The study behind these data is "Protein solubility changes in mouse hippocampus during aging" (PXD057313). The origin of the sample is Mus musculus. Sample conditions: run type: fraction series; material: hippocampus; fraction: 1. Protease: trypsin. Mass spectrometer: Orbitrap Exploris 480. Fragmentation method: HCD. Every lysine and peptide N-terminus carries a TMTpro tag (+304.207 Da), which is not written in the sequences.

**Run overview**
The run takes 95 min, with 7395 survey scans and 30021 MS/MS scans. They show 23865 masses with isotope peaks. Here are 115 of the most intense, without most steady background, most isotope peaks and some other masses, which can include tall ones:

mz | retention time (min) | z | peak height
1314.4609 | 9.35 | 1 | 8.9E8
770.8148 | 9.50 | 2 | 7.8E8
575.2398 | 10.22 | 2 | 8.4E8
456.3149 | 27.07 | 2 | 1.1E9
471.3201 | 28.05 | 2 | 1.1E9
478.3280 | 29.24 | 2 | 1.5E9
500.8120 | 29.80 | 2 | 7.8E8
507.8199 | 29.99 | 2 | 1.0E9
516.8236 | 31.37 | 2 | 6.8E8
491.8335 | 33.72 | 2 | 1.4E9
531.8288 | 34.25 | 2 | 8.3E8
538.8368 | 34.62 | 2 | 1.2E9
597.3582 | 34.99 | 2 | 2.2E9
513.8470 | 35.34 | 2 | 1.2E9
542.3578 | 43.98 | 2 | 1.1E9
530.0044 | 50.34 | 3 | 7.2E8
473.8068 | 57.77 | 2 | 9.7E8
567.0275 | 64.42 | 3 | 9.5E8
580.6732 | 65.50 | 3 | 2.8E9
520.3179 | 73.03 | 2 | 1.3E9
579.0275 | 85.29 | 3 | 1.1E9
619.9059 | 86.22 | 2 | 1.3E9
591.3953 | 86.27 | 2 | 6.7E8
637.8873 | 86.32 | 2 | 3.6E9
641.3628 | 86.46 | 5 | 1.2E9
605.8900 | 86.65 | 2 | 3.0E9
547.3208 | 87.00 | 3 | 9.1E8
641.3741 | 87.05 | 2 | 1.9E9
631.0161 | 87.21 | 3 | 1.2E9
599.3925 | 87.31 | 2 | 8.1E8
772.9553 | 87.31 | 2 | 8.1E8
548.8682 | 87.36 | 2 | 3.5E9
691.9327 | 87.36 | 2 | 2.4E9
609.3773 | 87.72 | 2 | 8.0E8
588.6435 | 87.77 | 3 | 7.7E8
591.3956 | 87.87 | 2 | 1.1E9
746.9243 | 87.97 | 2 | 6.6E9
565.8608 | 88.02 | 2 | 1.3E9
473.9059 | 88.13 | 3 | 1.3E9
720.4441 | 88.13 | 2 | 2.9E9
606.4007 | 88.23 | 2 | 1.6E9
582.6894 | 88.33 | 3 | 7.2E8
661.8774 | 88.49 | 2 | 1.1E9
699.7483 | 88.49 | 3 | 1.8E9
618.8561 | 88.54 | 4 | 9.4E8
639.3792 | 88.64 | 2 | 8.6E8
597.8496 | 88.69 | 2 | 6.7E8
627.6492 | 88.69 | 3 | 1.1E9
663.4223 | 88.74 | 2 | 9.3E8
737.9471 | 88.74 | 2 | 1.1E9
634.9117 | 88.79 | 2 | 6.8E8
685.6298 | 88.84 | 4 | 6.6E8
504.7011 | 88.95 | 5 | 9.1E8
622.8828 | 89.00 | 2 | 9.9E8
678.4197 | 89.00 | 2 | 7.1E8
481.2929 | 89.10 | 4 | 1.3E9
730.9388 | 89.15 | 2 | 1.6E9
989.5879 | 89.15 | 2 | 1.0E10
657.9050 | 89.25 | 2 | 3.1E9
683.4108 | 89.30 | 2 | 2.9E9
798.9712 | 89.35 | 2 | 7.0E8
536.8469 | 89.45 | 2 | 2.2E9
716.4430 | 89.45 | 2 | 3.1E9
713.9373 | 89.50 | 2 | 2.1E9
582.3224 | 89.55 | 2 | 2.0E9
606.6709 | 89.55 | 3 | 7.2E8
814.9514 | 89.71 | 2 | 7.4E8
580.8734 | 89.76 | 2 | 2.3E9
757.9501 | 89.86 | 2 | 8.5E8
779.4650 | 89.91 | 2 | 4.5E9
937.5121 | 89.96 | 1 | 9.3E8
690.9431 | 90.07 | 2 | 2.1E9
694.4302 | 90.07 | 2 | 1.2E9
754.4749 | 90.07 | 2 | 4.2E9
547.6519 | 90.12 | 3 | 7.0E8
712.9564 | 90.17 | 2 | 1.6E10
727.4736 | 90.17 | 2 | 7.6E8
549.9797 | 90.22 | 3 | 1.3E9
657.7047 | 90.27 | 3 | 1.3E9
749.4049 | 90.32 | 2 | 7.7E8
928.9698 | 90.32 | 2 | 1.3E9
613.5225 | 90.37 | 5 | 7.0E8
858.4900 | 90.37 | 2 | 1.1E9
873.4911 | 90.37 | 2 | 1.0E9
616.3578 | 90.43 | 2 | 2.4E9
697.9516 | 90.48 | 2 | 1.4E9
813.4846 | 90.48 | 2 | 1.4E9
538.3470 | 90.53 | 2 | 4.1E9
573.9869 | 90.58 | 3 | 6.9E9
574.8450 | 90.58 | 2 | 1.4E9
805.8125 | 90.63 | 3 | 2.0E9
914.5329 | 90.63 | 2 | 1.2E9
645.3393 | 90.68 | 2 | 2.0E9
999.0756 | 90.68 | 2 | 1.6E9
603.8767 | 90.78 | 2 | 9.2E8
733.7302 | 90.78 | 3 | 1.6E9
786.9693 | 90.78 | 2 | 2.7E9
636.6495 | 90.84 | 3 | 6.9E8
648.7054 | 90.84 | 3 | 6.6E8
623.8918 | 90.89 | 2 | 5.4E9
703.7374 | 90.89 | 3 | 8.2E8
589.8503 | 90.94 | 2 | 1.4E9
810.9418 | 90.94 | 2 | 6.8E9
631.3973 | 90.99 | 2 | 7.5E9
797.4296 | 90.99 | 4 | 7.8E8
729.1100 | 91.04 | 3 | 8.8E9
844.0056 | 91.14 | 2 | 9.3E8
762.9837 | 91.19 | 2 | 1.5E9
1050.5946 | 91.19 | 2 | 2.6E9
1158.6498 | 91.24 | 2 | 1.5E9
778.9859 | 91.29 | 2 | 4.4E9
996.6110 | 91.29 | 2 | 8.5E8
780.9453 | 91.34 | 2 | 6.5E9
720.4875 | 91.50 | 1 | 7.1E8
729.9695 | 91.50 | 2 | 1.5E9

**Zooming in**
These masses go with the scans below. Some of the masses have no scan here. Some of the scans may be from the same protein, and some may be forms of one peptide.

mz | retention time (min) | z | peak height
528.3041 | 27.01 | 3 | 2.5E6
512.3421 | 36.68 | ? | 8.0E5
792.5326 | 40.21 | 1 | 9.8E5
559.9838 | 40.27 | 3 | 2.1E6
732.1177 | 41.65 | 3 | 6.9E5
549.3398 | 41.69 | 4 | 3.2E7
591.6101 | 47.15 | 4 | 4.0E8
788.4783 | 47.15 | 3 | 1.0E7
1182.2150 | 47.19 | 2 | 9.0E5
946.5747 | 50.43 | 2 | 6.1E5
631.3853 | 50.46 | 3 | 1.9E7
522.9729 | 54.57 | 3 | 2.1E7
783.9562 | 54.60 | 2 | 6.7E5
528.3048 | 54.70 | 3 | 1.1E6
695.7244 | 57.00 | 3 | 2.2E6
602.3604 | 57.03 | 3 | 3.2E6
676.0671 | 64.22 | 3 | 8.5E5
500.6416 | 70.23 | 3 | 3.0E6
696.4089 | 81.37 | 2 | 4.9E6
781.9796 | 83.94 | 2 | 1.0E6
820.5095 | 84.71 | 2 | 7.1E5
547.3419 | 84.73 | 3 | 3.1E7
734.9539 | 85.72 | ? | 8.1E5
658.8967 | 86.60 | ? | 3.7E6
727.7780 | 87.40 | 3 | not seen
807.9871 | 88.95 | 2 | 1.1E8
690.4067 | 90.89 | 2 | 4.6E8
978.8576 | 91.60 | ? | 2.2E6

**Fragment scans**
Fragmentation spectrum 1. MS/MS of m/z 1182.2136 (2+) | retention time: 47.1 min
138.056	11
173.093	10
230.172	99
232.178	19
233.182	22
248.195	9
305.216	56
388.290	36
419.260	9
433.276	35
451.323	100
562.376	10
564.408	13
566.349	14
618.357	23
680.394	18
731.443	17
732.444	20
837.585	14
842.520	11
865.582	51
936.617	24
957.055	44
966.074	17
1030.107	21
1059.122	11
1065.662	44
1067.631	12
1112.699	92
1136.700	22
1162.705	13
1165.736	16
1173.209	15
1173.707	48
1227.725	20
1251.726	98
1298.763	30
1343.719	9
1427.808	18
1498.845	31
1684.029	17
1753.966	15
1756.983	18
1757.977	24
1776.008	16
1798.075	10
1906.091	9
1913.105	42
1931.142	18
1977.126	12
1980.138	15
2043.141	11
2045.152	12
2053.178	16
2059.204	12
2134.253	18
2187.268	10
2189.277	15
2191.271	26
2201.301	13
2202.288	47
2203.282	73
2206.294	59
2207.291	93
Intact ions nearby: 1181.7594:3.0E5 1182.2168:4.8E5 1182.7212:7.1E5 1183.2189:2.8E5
Matched peaks: y(1) 451.323, b(6) 1251.726, y(4) 1112.699, intact tag 305.216, b(2) 865.582, precursor-NH3^2+ 1173.707, b(9)^2+ 957.055, b(4) 1065.662, b(9) 1913.105, b(1) 433.276, y(8) 1498.845, y(6) 1298.763, b(3) 936.617, b(5) 1136.700, y(5) 1227.725, y(9) 1931.142, y(3) 680.394, y(7) 1427.808, y(9)^2+ 966.074, b(7) 1684.029, precursor-H2O^2+ 1173.209, y(2) 566.349, a(2) 837.585, b(7)^2+ 842.520, b(8) 1798.075
Peptide call: QKAEADKNDK
Certainty: 0.99
Protein: Heat shock protein HSP 90-alpha (Hsp90aa1, P07901) (or a close relative)

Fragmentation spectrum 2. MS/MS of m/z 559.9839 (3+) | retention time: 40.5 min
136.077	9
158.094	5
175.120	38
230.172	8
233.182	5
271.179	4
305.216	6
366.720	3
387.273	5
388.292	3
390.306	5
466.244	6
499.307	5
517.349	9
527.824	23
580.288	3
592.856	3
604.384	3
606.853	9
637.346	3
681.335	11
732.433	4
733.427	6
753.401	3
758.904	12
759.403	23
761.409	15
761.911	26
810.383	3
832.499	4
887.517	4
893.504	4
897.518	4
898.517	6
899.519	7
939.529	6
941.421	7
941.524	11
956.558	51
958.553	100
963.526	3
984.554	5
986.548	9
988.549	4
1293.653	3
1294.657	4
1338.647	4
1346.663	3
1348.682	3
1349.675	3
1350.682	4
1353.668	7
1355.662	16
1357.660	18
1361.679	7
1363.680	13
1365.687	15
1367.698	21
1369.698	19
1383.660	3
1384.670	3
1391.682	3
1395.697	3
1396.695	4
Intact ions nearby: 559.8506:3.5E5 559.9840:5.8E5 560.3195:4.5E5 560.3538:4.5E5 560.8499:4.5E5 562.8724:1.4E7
Matched peaks: y(1) 175.120, y(5) 681.335, imm(Y) 136.077, b(5)^2+ 606.853, y(7) 941.421, intact tag 305.216, y(3) 466.244, y(1)-NH3 158.094, b(3)^2+ 499.307, y(4) 580.288, y(6) 810.383
Peptide call: KMETNYQR
Certainty: 0.90
Protein: Elongator complex protein 1 (Elp1, Q7TT37)

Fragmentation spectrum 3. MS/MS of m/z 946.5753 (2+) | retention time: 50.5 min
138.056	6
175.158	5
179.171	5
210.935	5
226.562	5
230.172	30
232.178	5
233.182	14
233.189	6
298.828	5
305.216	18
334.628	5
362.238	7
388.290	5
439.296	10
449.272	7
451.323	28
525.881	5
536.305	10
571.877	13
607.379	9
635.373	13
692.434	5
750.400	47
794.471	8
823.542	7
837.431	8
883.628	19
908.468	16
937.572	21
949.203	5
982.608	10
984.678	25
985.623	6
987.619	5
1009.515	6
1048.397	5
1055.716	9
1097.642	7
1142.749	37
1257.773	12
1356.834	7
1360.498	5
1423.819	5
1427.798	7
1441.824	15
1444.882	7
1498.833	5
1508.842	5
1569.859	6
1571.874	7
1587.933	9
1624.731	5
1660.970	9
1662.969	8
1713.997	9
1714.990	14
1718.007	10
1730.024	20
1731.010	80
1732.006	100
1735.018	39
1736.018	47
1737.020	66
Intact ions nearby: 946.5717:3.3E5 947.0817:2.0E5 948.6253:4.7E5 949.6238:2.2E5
Matched peaks: b(5) 750.400, y(5) 1142.749, y(1) 451.323, y(3) 984.678, precursor-H2O^2+ 937.572, y(2) 883.628, intact tag 305.216, b(7) 908.468, b(9) 1441.824, b(4) 635.373, y(5)^2+ 571.877, y(6) 1257.773, b(3) 536.305, y(4) 1055.716, a(4) 607.379, b(6) 837.431, b(2) 449.272, b(1) 362.238, y(7) 1356.834, b(8) 1009.515, b(9)-H2O 1423.819, internal SATK 692.434
Peptide call: GSSVDSATKK
Certainty: 0.99
Protein: Ankyrin-2 (Ank2, Q8C8R3)

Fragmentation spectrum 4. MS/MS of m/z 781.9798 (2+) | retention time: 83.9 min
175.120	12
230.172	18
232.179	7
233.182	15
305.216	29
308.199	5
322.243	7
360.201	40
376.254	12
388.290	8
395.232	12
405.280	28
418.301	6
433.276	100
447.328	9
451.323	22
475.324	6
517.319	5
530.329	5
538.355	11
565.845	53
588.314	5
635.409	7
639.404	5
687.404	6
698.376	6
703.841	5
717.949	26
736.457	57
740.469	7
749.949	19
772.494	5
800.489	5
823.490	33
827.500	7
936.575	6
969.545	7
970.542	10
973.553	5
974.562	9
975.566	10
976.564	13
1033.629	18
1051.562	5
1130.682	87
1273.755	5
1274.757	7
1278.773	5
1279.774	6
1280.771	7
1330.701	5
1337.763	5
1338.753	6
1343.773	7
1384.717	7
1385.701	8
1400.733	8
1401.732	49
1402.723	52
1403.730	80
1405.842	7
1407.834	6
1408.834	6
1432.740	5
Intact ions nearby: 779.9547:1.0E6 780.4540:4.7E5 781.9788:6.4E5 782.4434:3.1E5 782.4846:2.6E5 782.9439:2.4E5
Matched peaks: b(1) 433.276, y(8) 1130.682, y(4) 736.457, y(8)^2+ 565.845, y(5) 823.490, intact tag 305.216, a(1) 405.280, y(1) 451.323, y(7) 1033.629, internal PPIS 395.232, y(2) 538.355, b(4) 740.469, b(5) 827.500, y(6) 936.575, y(7)^2+ 517.319, y(3) 639.404, b(2) 530.329, internal PPI 308.199
Peptide call: QPPISPTSK
Certainty: 0.99
Protein: Ankyrin-2 (Ank2, Q8C8R3)

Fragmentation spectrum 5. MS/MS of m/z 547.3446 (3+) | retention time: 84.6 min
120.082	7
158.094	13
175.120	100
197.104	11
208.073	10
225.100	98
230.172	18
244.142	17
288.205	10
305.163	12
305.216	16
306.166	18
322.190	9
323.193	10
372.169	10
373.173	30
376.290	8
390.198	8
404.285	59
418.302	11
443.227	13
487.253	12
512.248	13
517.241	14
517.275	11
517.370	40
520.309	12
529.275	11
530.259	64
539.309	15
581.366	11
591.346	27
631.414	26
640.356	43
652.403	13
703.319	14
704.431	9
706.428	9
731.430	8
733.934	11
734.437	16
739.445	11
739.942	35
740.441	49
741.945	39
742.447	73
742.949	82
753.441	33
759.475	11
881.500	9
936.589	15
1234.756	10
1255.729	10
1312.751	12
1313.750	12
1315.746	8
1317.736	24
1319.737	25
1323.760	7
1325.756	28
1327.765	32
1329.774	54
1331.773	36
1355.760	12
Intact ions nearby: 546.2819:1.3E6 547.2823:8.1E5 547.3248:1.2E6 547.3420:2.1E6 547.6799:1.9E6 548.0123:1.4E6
Matched peaks: y(1) 175.120, b(3) 591.346, intact tag 305.216, y(5) 936.589, y(1)-NH3 158.094, b(2) 520.309, y(8) 1234.756, b(4) 704.431
Peptide call: TNAISEIKR
Certainty: 0.90
Protein: Drebrin-like protein (Dbnl, Q62418)
Likely interfering peptide: VLNQQLTNHIR (3+), giving y(2) 288.205, b(2) 517.370, y(4) 539.309, b(3) 631.414, y(5) 640.356, y(6) 753.441, b(4) 759.475, y(7) 881.500

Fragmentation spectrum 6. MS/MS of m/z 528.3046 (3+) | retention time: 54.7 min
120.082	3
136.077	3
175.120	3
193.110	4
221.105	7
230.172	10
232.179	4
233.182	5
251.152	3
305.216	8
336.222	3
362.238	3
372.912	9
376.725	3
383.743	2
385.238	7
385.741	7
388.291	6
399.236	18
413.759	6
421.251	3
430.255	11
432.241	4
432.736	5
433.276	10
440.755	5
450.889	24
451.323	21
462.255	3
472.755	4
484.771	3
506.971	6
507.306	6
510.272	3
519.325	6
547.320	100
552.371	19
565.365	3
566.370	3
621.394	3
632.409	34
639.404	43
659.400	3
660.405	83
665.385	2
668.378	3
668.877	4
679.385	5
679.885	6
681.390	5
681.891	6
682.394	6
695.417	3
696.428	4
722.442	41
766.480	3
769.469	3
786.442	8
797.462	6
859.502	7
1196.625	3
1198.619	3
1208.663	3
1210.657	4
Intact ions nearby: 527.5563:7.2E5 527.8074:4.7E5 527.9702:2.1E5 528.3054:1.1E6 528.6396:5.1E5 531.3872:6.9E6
Matched peaks: b(3) 547.320, b(4) 660.405, y(3) 639.404, y(4)-CH4SO 722.442, a(4) 632.409, y(1) 451.323, y(2) 552.371, b(5)^2+ 399.236, y(5)-CH4SO^2+ 430.255, b(2) 433.276, intact tag 305.216, y(4) 786.442, y(5)-CH4SO 859.502, precursor-CH4SO^3+ 13C 507.306, a(3) 519.325, b(5) 797.462, precursor-CH4SO^3+ 506.971, b(6)^2+ 472.755, b(1) 362.238, internal IH 251.152, a(5) 769.469, y(3)-H2O 621.394, y(5)^2+ 462.255
Peptide call: GANIHM(ox)STK
Certainty: 0.99
Protein: Ankyrin-2 (Ank2, Q8C8R3)

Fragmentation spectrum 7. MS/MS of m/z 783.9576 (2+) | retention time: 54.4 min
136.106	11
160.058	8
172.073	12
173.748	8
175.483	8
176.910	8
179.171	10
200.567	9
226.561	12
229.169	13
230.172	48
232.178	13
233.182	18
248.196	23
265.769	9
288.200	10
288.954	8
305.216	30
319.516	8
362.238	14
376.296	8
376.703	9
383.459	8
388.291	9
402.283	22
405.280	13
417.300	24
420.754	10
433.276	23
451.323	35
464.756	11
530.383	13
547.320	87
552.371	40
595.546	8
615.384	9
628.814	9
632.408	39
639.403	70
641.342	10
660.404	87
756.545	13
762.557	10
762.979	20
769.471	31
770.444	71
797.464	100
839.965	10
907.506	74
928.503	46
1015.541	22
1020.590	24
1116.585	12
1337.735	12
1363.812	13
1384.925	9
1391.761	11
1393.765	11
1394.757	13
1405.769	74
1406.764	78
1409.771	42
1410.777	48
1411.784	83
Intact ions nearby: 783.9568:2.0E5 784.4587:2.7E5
Compared with scan 6, the neutral mass is about 15.99 Da lighter. The peaks in common include that scan's b(1), b(2), b(3), b(4), b(5), y(1), y(2) and y(3). Moved by the same mass, divided by the ion's charge: that scan's b(6)^2+ to 464.756, y(4) to 770.444.
Matched peaks: b(5) 797.464, b(4) 660.404, b(3) 547.320, y(5) 907.506, y(4) 770.444, y(3) 639.403, b(6) 928.503, y(2) 552.371, a(4) 632.408, y(1) 451.323, a(5) 769.471, intact tag 305.216, y(6) 1020.590, b(2) 433.276, b(7) 1015.541, b(1) 362.238, a(2) 405.280, b(8) 1116.585, b(6)^2+ 464.756
Peptide call: GANIHMSTK
Certainty: 0.99
Protein: Ankyrin-2 (Ank2, Q8C8R3)

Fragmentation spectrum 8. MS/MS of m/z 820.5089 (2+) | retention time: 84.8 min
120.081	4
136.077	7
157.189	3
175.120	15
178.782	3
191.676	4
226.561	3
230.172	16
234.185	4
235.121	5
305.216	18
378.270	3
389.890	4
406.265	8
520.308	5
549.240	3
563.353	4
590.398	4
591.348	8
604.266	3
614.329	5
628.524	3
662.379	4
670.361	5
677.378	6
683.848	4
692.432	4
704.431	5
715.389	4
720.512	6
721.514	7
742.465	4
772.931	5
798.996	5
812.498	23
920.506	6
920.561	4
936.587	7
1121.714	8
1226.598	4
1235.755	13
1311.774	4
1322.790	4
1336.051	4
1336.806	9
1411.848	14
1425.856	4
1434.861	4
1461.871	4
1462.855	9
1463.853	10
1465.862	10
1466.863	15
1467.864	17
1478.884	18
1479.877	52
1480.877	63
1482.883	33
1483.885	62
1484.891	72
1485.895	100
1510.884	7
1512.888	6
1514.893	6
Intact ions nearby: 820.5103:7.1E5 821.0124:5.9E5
The same neutral mass as scan 5, at another charge and at about the same time. The peaks in common include scan 5's b(2), b(3), b(4), y(1) and y(5).
Matched peaks: intact tag 305.216, y(1) 175.120, b(3) 591.348, b(1) 406.265, y(5) 936.587, y(3) 720.512, b(6) 920.506, b(2) 520.308, b(4) 704.431, y(2)-NH3 590.398, a(3) 563.353, a(1) 378.270
Peptide call: TNAISEIKR
Certainty: 0.90
Protein: Drebrin-like protein (Dbnl, Q62418)

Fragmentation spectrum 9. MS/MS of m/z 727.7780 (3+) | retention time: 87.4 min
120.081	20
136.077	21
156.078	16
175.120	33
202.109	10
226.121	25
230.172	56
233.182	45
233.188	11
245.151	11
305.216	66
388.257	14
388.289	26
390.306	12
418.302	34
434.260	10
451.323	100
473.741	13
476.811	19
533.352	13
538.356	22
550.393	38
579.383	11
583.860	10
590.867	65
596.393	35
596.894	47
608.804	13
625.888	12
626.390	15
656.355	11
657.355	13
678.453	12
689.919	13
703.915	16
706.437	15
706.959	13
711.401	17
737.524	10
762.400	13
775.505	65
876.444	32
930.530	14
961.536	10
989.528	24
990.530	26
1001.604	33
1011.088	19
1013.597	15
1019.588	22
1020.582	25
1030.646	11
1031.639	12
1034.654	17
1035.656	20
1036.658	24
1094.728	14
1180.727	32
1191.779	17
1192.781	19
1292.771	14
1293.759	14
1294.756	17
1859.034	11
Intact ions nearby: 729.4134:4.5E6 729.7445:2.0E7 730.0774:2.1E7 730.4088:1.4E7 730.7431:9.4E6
Matched peaks: y(1) 451.323, intact tag 305.216, y(4) 775.505, b(6)^2+ 590.867, y(2) 550.393, y(6) 1001.604, b(6) 1180.727, b(4)^2+ 476.811, b(8)^2+ 703.915, y(4)^2+ 388.257, b(5)^2+ 533.352, y(3) 678.453, b(1) 737.524
Peptide call: KGSALDPEPQVK
Certainty: 0.99
Protein: Heterochromatin protein 1-binding protein 3 (Hp1bp3, Q3TEA8)

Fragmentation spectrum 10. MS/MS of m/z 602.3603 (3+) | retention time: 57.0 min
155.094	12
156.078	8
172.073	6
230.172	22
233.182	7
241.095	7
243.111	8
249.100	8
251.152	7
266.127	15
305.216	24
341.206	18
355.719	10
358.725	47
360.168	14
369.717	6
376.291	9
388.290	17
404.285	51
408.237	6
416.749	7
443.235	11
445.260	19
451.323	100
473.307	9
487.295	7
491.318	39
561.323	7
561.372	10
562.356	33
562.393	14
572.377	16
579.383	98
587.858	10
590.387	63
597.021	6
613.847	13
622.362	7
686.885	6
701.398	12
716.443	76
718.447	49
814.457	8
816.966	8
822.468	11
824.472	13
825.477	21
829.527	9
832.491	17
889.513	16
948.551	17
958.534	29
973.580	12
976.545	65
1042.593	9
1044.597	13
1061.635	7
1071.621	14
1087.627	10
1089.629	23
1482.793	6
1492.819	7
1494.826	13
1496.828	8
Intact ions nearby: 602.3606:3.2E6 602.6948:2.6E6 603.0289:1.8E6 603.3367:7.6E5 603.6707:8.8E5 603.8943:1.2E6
Matched peaks: y(1) 451.323, y(2) 579.383, y(3) 716.443, b(7) 976.545, b(3) 590.387, b(1) 404.285, b(4) 718.447, y(3)^2+ 358.725, b(2) 491.318, y(2)-NH3 562.356, b(7)-H2O 958.534, intact tag 305.216, b(8) 1089.629, a(7) 948.551, b(5) 832.491, b(3)-H2O 572.377, b(6) 889.513, internal HQ 266.127, b(8)-H2O 1071.621, a(3) 562.393, b(9)^2+ 613.847, y(6) 973.580, y(10)^2+ 701.398, y(7) 1087.627, y(2)-H2O 561.372, a(1) 376.291, b(2)-H2O 473.307, y(4) 829.527, internal QN 243.111, y(6)^2+ 487.295, a(8) 1061.635, internal IH 251.152, internal NG 172.073
Peptide call: VSVQNGSIHQK
Certainty: 0.99
Protein: YTH domain-containing family protein 3 (Ythdf3, Q8BYK6)

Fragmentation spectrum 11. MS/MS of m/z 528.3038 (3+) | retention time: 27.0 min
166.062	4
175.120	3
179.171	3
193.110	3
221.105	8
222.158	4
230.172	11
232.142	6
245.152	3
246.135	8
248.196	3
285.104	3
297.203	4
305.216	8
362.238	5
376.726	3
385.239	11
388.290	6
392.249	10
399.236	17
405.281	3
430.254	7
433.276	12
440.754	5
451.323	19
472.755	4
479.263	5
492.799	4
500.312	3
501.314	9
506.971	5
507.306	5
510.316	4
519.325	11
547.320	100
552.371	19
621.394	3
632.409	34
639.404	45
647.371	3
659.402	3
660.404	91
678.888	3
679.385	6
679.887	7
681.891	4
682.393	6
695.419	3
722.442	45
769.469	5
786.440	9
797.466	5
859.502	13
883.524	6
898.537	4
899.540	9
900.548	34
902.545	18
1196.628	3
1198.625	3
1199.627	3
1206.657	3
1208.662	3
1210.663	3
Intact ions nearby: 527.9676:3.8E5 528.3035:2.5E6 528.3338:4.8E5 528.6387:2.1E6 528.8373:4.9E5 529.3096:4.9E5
The same precursor as scan 6, but 28 min earlier. Shared peaks include that scan's b(4), b(5), b(5)^2+, b(6)^2+, y(1), y(2), y(3) and y(4).
Matched peaks: b(3) 547.320, b(4) 660.404, y(4)-CH4SO 722.442, y(3) 639.404, a(4) 632.409, y(2) 552.371, y(1) 451.323, b(5)^2+ 399.236, y(5)-CH4SO 859.502, b(2) 433.276, a(3) 519.325, y(4) 786.440, intact tag 305.216, b(1) 362.238, precursor-CH4SO^3+ 13C 507.306, a(5) 769.469, b(5) 797.466, precursor-CH4SO^3+ 506.971, b(6)^2+ 472.755, y(3)-H2O 621.394, internal HM(ox) 285.104, a(2) 405.281
Peptide call: GANIHM(ox)STK
Certainty: 0.99
Protein: Ankyrin-2 (Ank2, Q8C8R3)

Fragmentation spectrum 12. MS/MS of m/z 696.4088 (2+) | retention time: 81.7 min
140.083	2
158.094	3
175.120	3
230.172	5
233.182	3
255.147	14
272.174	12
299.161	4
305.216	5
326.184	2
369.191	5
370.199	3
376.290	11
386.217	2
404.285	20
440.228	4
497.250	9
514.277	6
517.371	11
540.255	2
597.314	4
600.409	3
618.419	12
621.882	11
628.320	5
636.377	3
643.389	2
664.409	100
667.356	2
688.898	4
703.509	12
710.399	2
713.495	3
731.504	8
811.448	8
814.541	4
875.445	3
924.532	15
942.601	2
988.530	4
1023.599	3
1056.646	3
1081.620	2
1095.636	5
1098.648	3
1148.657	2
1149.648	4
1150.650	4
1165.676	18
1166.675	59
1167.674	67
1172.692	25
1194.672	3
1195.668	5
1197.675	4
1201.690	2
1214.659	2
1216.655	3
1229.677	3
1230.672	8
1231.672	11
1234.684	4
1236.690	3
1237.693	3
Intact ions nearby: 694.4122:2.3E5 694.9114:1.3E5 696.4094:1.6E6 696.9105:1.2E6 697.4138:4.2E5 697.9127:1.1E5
Matched peaks: precursor-CH4SO^2+ 664.409, b(1) 404.285, y(8)-CH4SO 924.532, y(2)-NH3 255.147, b(3) 618.419, y(2) 272.174, a(4) 703.509, b(2) 517.371, a(1) 376.290, y(4)-NH3 497.250, y(7)-CH4SO 811.448, b(4) 731.504, y(4) 514.277, intact tag 305.216, y(3)-NH3 369.191, y(5)-CH4SO 597.314, y(8) 988.530, b(5)-CH4SO 814.541, y(1) 175.120, y(7) 875.445, b(7)-CH4SO 1056.646, b(3)-H2O 600.409, y(1)-NH3 158.094, b(4)-H2O 713.495, b(6)-CH4SO 942.601, y(6)-CH4SO 710.399, y(3) 386.217
Peptide call: VITIM(ox)QNPR
Certainty: 0.99
Protein: Small ribosomal subunit protein uS13 (Rps18, P62270)

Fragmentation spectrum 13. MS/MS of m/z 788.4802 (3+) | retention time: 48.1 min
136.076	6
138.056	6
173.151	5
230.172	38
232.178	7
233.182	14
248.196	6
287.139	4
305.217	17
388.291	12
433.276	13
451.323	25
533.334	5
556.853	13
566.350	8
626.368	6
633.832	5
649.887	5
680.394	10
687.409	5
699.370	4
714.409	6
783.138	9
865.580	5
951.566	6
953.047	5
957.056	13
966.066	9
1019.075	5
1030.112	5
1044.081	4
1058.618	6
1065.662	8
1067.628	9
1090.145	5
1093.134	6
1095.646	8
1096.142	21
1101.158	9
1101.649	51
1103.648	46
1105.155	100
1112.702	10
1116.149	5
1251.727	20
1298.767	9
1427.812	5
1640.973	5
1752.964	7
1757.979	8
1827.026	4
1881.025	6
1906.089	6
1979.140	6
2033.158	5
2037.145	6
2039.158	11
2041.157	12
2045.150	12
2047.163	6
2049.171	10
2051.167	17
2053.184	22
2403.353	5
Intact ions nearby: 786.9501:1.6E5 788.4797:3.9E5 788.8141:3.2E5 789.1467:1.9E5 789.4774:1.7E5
The same neutral mass as scan 1, at another charge. Shared peaks include that scan's b(6), b(9)^2+, y(1), y(2), y(3), y(4), y(6) and y(7).
Matched peaks: y(1) 451.323, b(6) 1251.727, intact tag 305.217, b(9)^2+ 957.056, b(1) 433.276, y(4)^2+ 556.853, y(4) 1112.702, y(3) 680.394, y(6) 1298.767, b(4) 1065.662, y(2) 566.350, b(6)^2+ 626.368, y(7)^2+ 714.409, y(6)^2+ 649.887, b(2) 865.580, y(7) 1427.812, b(4)^2+ 533.334
Peptide call: QKAEADKNDK
Certainty: 0.99
Protein: Heat shock protein HSP 90-alpha (Hsp90aa1, P07901) (or a close relative)

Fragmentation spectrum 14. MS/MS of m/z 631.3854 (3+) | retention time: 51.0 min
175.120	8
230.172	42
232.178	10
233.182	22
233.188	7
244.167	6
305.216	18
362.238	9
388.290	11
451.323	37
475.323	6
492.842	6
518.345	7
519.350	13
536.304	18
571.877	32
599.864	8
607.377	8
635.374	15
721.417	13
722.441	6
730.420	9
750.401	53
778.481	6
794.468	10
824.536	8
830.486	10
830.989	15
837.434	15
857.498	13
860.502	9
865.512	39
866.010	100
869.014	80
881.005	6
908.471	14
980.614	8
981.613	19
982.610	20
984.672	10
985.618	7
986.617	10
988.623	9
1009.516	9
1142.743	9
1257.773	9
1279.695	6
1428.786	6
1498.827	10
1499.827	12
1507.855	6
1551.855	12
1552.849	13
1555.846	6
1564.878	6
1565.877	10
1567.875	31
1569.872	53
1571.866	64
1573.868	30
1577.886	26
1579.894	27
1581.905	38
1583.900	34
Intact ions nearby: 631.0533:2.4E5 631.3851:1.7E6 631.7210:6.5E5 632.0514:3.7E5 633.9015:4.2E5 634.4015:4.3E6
The same neutral mass as scan 3, at another charge and at about the same time. Recurring here: that scan's b(6), b(7), b(8), y(1), y(3), y(5), y(5)^2+ and y(6).
Matched peaks: b(5) 750.401, y(1) 451.323, y(5)^2+ 571.877, intact tag 305.216, b(3) 536.304, b(6) 837.434, b(4) 635.374, b(7) 908.471, y(4)-H2O^2+ 519.350, b(9)^2+ 721.417, y(3) 984.672, y(5) 1142.743, b(1) 362.238, y(6) 1257.773, b(8) 1009.516, a(4) 607.377, y(3)^2+ 492.842, y(8)^2+ 722.441
Peptide call: GSSVDSATKK
Certainty: 0.99
Protein: Ankyrin-2 (Ank2, Q8C8R3)

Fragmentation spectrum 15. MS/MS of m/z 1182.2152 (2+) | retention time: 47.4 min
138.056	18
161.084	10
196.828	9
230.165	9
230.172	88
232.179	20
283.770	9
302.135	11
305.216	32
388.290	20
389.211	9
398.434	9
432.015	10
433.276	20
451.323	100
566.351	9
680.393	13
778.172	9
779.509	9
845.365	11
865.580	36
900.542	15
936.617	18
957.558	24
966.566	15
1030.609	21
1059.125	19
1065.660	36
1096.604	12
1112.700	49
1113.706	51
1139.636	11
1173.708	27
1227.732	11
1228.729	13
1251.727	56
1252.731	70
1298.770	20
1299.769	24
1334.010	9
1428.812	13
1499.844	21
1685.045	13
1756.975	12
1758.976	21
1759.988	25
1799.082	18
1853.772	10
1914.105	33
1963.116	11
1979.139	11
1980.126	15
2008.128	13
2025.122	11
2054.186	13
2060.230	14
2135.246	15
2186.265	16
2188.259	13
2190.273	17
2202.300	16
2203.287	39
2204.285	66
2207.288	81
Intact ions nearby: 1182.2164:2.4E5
Same neutral mass as scan 13, in a different charge state. Shared peaks include that scan's b(2), b(4), b(6), y(1), y(2), y(3), y(4) and y(6).
Matched peaks: y(1) 451.323, b(6) 13C 1252.731, b(6) 1251.727, y(4) 13C 1113.706, y(4) 1112.700, b(2) 865.580, b(4) 1065.660, intact tag 305.216, precursor-NH3^2+ 1173.708, y(6) 13C 1299.769, y(9)-NH3^2+ 957.558, b(1) 433.276, y(6) 1298.770, b(3) 936.617, y(5) 13C 1228.729, y(3) 680.393, y(5) 1227.732, y(2) 566.351
Peptide call: QKAEADKNDK
Certainty: 0.99
Protein: Heat shock protein HSP 90-alpha (Hsp90aa1, P07901) (or a close relative)

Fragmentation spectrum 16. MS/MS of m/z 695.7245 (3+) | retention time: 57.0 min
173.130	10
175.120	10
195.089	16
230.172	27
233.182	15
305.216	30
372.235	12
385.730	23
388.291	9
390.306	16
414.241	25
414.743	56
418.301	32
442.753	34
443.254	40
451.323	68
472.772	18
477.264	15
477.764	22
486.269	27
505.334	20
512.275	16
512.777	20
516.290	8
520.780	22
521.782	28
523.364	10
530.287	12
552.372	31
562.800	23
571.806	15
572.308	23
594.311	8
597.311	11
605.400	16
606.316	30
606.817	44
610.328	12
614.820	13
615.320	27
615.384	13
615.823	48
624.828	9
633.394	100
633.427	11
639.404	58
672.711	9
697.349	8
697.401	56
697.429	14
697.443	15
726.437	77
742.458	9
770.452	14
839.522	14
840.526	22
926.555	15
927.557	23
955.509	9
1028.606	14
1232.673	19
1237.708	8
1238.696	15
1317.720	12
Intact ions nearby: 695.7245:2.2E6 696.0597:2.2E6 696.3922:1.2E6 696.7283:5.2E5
Matched peaks: b(3) 633.394, y(4) 726.437, y(1) 451.323, y(3) 639.404, b(6)^2+ 442.753, b(1) 418.301, y(2) 552.372, intact tag 305.216, b(7)^2+ 486.269, b(5)^2+ 414.241, b(4)^2+ 385.730, b(8)-H2O^2+ 520.780, b(2) 505.334, a(3) 605.400, internal HG 195.089, a(1) 390.306, b(7)-H2O^2+ 477.264, y(6) 926.555, y(5) 839.522, b(4) 770.452, b(3)-H2O 615.384, b(10)-H2O^2+ 614.820, a(4) 742.458
Peptide call: ISQHGGSSTSLSSTK
Certainty: 0.99
Protein: Serine/threonine-protein kinase DCLK1 (Dclk1, Q9JLM8)

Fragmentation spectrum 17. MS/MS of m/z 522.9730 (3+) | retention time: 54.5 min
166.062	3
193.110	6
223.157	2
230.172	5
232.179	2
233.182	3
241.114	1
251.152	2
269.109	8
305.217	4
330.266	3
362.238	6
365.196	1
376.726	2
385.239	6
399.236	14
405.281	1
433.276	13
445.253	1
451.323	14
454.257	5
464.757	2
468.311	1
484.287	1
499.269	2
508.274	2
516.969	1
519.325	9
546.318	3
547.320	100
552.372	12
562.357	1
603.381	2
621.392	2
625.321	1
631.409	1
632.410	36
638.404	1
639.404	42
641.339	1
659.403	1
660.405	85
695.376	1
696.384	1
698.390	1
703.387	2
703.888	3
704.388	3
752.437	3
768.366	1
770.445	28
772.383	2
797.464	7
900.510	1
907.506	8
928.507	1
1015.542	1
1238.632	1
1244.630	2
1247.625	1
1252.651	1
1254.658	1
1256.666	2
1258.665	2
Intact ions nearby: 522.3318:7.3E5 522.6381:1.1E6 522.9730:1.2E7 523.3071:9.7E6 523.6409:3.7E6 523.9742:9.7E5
Same neutral mass as scan 7, at another charge and at about the same time. Recurring here: that scan's b(6), b(6)^2+, b(7), y(1), y(2), y(3), y(4) and y(5).
Matched peaks: b(3) 547.320, b(4) 660.405, y(3) 639.404, a(4) 632.410, y(4) 770.445, y(1) 451.323, b(5)^2+ 399.236, b(2) 433.276, y(2) 552.372, a(3) 519.325, y(5) 907.506, internal HM 269.109, b(5) 797.464, b(1) 362.238, y(5)^2+ 454.257, intact tag 305.217, y(4)-H2O 752.437, y(3)-H2O 621.392, b(7)-H2O^2+ 499.269, b(6)^2+ 464.757, internal IH-CO 223.157, b(7)^2+ 508.274, internal IH 251.152, a(2) 405.281, b(6) 928.507, y(5)-H2O^2+ 445.253, internal HM-CO 241.114, precursor-H2O^3+ 516.969, a(6) 900.510, b(7) 1015.542, internal NIH 365.196
Peptide call: GANIHMSTK
Certainty: 0.99
Protein: Ankyrin-2 (Ank2, Q8C8R3)

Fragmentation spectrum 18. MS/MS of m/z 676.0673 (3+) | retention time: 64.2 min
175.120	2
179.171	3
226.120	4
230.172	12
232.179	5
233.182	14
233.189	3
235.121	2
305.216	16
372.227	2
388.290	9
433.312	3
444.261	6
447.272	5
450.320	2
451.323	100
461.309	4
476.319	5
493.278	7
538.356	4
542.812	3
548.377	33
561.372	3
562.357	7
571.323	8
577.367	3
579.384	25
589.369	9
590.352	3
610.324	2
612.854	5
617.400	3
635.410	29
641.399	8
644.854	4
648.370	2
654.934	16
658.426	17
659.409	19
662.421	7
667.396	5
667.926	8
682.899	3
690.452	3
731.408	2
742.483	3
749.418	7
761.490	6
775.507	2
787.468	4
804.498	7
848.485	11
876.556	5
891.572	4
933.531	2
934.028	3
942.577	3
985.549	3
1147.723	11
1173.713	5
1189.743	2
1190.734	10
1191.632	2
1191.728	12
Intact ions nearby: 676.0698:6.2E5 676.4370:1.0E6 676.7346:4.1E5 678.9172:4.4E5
Matched peaks: y(1) 451.323, y(3) 635.410, intact tag 305.216, b(6) 848.485, b(9)^2+ 571.323, b(5) 749.418, b(7)^2+ 493.278, y(2) 538.356, y(6) 942.577, b(8)^2+ 542.812, b(7) 985.549, y(1)-H2O 433.312, y(3)-H2O 617.400, b(5)-H2O 731.408, b(4) 648.370
Peptide call: ANGTTVHVGIHPSK
Certainty: 0.99
Protein: Large ribosomal subunit protein uL24 (Rpl26, P61255)

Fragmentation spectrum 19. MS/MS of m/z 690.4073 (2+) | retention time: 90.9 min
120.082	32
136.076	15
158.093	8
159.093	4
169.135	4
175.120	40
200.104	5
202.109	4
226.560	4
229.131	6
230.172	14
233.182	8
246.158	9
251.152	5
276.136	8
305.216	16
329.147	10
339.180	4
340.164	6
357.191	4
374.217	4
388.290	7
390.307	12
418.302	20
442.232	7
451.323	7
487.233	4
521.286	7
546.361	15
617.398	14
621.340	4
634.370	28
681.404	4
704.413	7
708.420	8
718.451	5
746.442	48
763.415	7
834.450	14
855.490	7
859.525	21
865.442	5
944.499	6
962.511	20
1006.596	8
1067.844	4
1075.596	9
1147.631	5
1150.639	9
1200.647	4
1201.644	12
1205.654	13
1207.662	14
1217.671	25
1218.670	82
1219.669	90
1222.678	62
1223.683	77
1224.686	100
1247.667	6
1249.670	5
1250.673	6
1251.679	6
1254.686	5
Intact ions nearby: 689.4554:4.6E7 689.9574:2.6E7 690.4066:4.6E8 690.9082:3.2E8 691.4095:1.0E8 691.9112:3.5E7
Matched peaks: b(4) 746.442, y(1) 175.120, imm(F) 120.082, y(5) 634.370, b(5) 859.525, b(1) 418.302, y(8) 962.511, intact tag 305.216, b(2) 546.361, b(3) 617.398, y(7) 834.450, a(1) 390.307, internal QAE 329.147, y(2) 246.158, b(6) 1006.596, y(1)-NH3 158.093, y(4) 521.286, internal QAEI 442.232, y(6) 763.415, y(2)-NH3 229.131, y(8)-H2O 944.499, a(4) 718.451, y(3) 374.217, precursor-H2O^2+ 681.404, y(3)-NH3 357.191
Peptide call: LQAEIFQAR
Certainty: 0.99
Protein: Apolipoprotein E (Apoe, P08226)

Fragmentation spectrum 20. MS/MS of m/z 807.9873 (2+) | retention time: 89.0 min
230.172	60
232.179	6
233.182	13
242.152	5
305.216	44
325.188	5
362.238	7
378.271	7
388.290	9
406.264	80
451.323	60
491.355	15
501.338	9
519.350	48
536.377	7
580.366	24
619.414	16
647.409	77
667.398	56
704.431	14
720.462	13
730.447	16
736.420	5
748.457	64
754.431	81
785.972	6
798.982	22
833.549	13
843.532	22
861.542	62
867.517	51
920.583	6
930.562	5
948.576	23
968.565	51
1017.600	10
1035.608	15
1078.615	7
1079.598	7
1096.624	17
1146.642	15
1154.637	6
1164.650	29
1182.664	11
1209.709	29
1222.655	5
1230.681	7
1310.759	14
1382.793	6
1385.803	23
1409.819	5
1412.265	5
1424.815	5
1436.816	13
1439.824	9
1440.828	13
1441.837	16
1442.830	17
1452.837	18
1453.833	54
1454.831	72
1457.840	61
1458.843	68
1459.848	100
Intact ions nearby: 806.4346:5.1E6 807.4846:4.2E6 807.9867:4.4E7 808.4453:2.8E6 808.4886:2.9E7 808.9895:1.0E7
Matched peaks: y(4) 754.431, b(1) 406.264, b(3) 647.409, b(4) 748.457, b(5) 861.542, y(1) 451.323, y(3) 667.398, y(6) 968.565, y(5) 867.517, b(2) 519.350, intact tag 305.216, y(8) 1209.709, b(8) 1164.650, y(2) 580.366, b(6) 948.576, precursor-H2O^2+ 798.982, b(5)-H2O 843.532, y(7) 1096.624, b(4)-H2O 730.447, a(3) 619.414, a(2) 491.355, b(8)-H2O 1146.642, b(7) 1035.608, a(4) 720.462, a(5) 833.549, b(7)-H2O 1017.600, b(2)-H2O 501.338, y(7)-NH3 1079.598, y(7)-H2O 1078.615, a(1) 378.271, a(6) 920.583, b(6)-H2O 930.562, y(4)-H2O 736.420, internal LQ 242.152
Peptide call: TLQTLSSEK
Certainty: 0.99
Protein: Serine/threonine-protein kinase DCLK1 (Dclk1, Q9JLM8)

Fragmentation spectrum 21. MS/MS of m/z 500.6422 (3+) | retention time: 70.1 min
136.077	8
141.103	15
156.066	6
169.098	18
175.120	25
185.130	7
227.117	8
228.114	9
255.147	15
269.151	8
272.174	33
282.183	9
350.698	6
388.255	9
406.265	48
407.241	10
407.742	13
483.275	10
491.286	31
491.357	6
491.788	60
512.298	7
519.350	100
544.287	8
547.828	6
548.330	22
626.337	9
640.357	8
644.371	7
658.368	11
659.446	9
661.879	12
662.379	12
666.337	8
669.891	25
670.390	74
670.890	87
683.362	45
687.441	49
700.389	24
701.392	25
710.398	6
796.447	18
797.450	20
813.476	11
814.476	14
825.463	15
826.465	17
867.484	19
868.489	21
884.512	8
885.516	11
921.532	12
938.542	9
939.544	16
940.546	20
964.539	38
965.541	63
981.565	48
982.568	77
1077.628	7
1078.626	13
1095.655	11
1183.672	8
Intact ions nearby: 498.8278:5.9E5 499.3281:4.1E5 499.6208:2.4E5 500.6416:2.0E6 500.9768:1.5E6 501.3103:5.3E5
Matched peaks: b(2) 519.350, b(4) 687.441, y(9) 981.565, b(1) 406.265, y(6)-NH3 683.362, y(9)-NH3 964.539, y(2) 272.174, y(9)^2+ 491.286, y(1) 175.120, y(6) 700.389, y(8)-NH3 13C 868.489, y(8)-NH3 867.484, internal PA 169.098, y(7)-NH3 796.447, internal PA-CO 141.103, y(2)-NH3 255.147, y(7) 813.476, y(7)^2+ 407.241, y(5)-NH3 626.337, internal LPA 282.183, a(4) 659.446, y(8) 884.512, internal AL 185.130, y(4)-NH3 512.298, y(10)-NH3 1077.628, y(10)^2+ 547.828, a(2) 491.357, y(6)^2+ 350.698
Peptide call: TLPALGNTRPR
Certainty: 0.99
Protein: Dendrin (Ddn, Q80TS7)

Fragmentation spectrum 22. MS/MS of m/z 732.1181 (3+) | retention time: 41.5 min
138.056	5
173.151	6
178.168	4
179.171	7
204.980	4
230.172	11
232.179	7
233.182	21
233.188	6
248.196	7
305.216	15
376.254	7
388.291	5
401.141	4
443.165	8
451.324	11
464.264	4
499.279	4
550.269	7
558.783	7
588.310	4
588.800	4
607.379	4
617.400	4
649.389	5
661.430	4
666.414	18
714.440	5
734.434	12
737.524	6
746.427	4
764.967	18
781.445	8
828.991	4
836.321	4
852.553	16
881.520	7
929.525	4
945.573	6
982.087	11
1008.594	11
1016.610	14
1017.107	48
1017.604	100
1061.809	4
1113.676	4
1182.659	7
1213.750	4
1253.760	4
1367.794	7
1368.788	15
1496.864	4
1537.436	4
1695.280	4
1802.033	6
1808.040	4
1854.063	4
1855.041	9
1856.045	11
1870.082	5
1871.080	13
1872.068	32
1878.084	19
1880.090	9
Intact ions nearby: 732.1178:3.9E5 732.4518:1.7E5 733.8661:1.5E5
Matched peaks: b(5)^2+ 764.967, y(3) 666.414, b(2) 852.553, intact tag 305.216, y(1) 451.324, y(4) 781.445, b(1) 737.524, y(3)-NH3 649.389, y(5) 1213.750, y(5)^2+ 607.379, b(6)^2+ 828.991
Peptide call: KDEKDQSK
Certainty: 0.90
Protein: Heterochromatin protein 1-binding protein 3 (Hp1bp3, Q3TEA8)

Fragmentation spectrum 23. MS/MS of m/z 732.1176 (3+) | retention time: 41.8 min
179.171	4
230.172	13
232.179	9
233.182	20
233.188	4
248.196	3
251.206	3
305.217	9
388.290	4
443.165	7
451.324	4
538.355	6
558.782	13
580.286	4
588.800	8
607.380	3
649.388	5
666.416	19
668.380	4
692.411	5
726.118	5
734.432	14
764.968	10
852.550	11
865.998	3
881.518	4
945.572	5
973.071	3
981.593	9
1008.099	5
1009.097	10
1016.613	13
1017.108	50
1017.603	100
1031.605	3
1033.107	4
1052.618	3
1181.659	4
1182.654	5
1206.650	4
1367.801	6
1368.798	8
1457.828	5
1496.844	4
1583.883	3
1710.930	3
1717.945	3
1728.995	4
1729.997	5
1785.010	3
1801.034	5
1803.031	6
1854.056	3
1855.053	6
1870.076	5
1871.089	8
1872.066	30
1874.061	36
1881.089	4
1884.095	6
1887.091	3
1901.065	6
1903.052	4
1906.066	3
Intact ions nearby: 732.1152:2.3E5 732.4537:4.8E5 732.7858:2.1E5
Same precursor as scan 22 and at about the same time. The peaks in common include that scan's b(2), b(5)^2+, y(1), y(3) and y(5)^2+.
Matched peaks: y(3) 666.416, b(2) 852.550, b(5)^2+ 764.968, b(3) 981.593, intact tag 305.217, y(2) 538.355, precursor-H2O^3+ 726.118, y(7) 1457.828, y(3)-NH3 649.388, y(1) 451.324, y(5)^2+ 607.380
Peptide call: KDEKDQSK
Certainty: 0.90
Protein: Heterochromatin protein 1-binding protein 3 (Hp1bp3, Q3TEA8)

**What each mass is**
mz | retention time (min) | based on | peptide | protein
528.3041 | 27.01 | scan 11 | GANIHM(ox)STK | Ank2
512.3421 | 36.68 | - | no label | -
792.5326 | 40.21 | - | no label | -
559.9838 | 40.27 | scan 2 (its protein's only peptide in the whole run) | KMETNYQR | Elp1 (rests on one peptide)
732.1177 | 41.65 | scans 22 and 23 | KDEKDQSK | Hp1bp3
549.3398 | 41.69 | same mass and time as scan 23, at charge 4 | KDEKDQSK | Hp1bp3
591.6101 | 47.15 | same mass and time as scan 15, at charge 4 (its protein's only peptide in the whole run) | QKAEADKNDK | Hsp90aa1 (or a close relative) (rests on one peptide)
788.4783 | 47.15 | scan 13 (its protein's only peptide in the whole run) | QKAEADKNDK | Hsp90aa1 (or a close relative) (rests on one peptide)
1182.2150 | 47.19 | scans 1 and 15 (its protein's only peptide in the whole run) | QKAEADKNDK | Hsp90aa1 (or a close relative) (rests on one peptide)
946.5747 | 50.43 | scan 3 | GSSVDSATKK | Ank2
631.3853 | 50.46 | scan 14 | GSSVDSATKK | Ank2
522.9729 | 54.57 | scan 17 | GANIHMSTK | Ank2
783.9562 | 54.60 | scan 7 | GANIHMSTK | Ank2
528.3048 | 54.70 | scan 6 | GANIHM(ox)STK | Ank2
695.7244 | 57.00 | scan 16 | ISQHGGSSTSLSSTK | Dclk1
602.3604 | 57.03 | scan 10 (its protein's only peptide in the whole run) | VSVQNGSIHQK | Ythdf3 (rests on one peptide)
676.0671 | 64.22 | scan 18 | ANGTTVHVGIHPSK | Rpl26
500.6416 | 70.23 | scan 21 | TLPALGNTRPR | Ddn
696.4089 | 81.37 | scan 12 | VITIM(ox)QNPR | Rps18
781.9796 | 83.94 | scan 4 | QPPISPTSK | Ank2
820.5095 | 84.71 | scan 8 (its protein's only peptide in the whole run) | TNAISEIKR | Dbnl (rests on one peptide)
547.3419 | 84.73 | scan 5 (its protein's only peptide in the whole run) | TNAISEIKR | Dbnl (rests on one peptide)
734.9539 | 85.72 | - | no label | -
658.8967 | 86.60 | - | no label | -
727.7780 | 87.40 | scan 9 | KGSALDPEPQVK | Hp1bp3
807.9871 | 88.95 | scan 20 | TLQTLSSEK | Dclk1
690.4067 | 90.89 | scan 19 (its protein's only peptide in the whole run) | LQAEIFQAR | Apoe (rests on one peptide)
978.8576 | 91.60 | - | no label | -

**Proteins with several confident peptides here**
- Scans 3, 4, 6, 7, 11, 14 and 17: 3 peptides of Ankyrin-2 (Ank2, Q8C8R3). These scans cover residues 87-96, 685-693 and 1932-1940 of its 3898 residues.
- Scans 9, 22 and 23: 2 peptides of Heterochromatin protein 1-binding protein 3 (Hp1bp3, Q3TEA8). These scans cover residues 118-125 and 247-258 of its 554 residues.
- Scans 16 and 20: 2 peptides of Serine/threonine-protein kinase DCLK1 (Dclk1, Q9JLM8). These scans cover residues 46-54 and 346-360 of its 756 residues.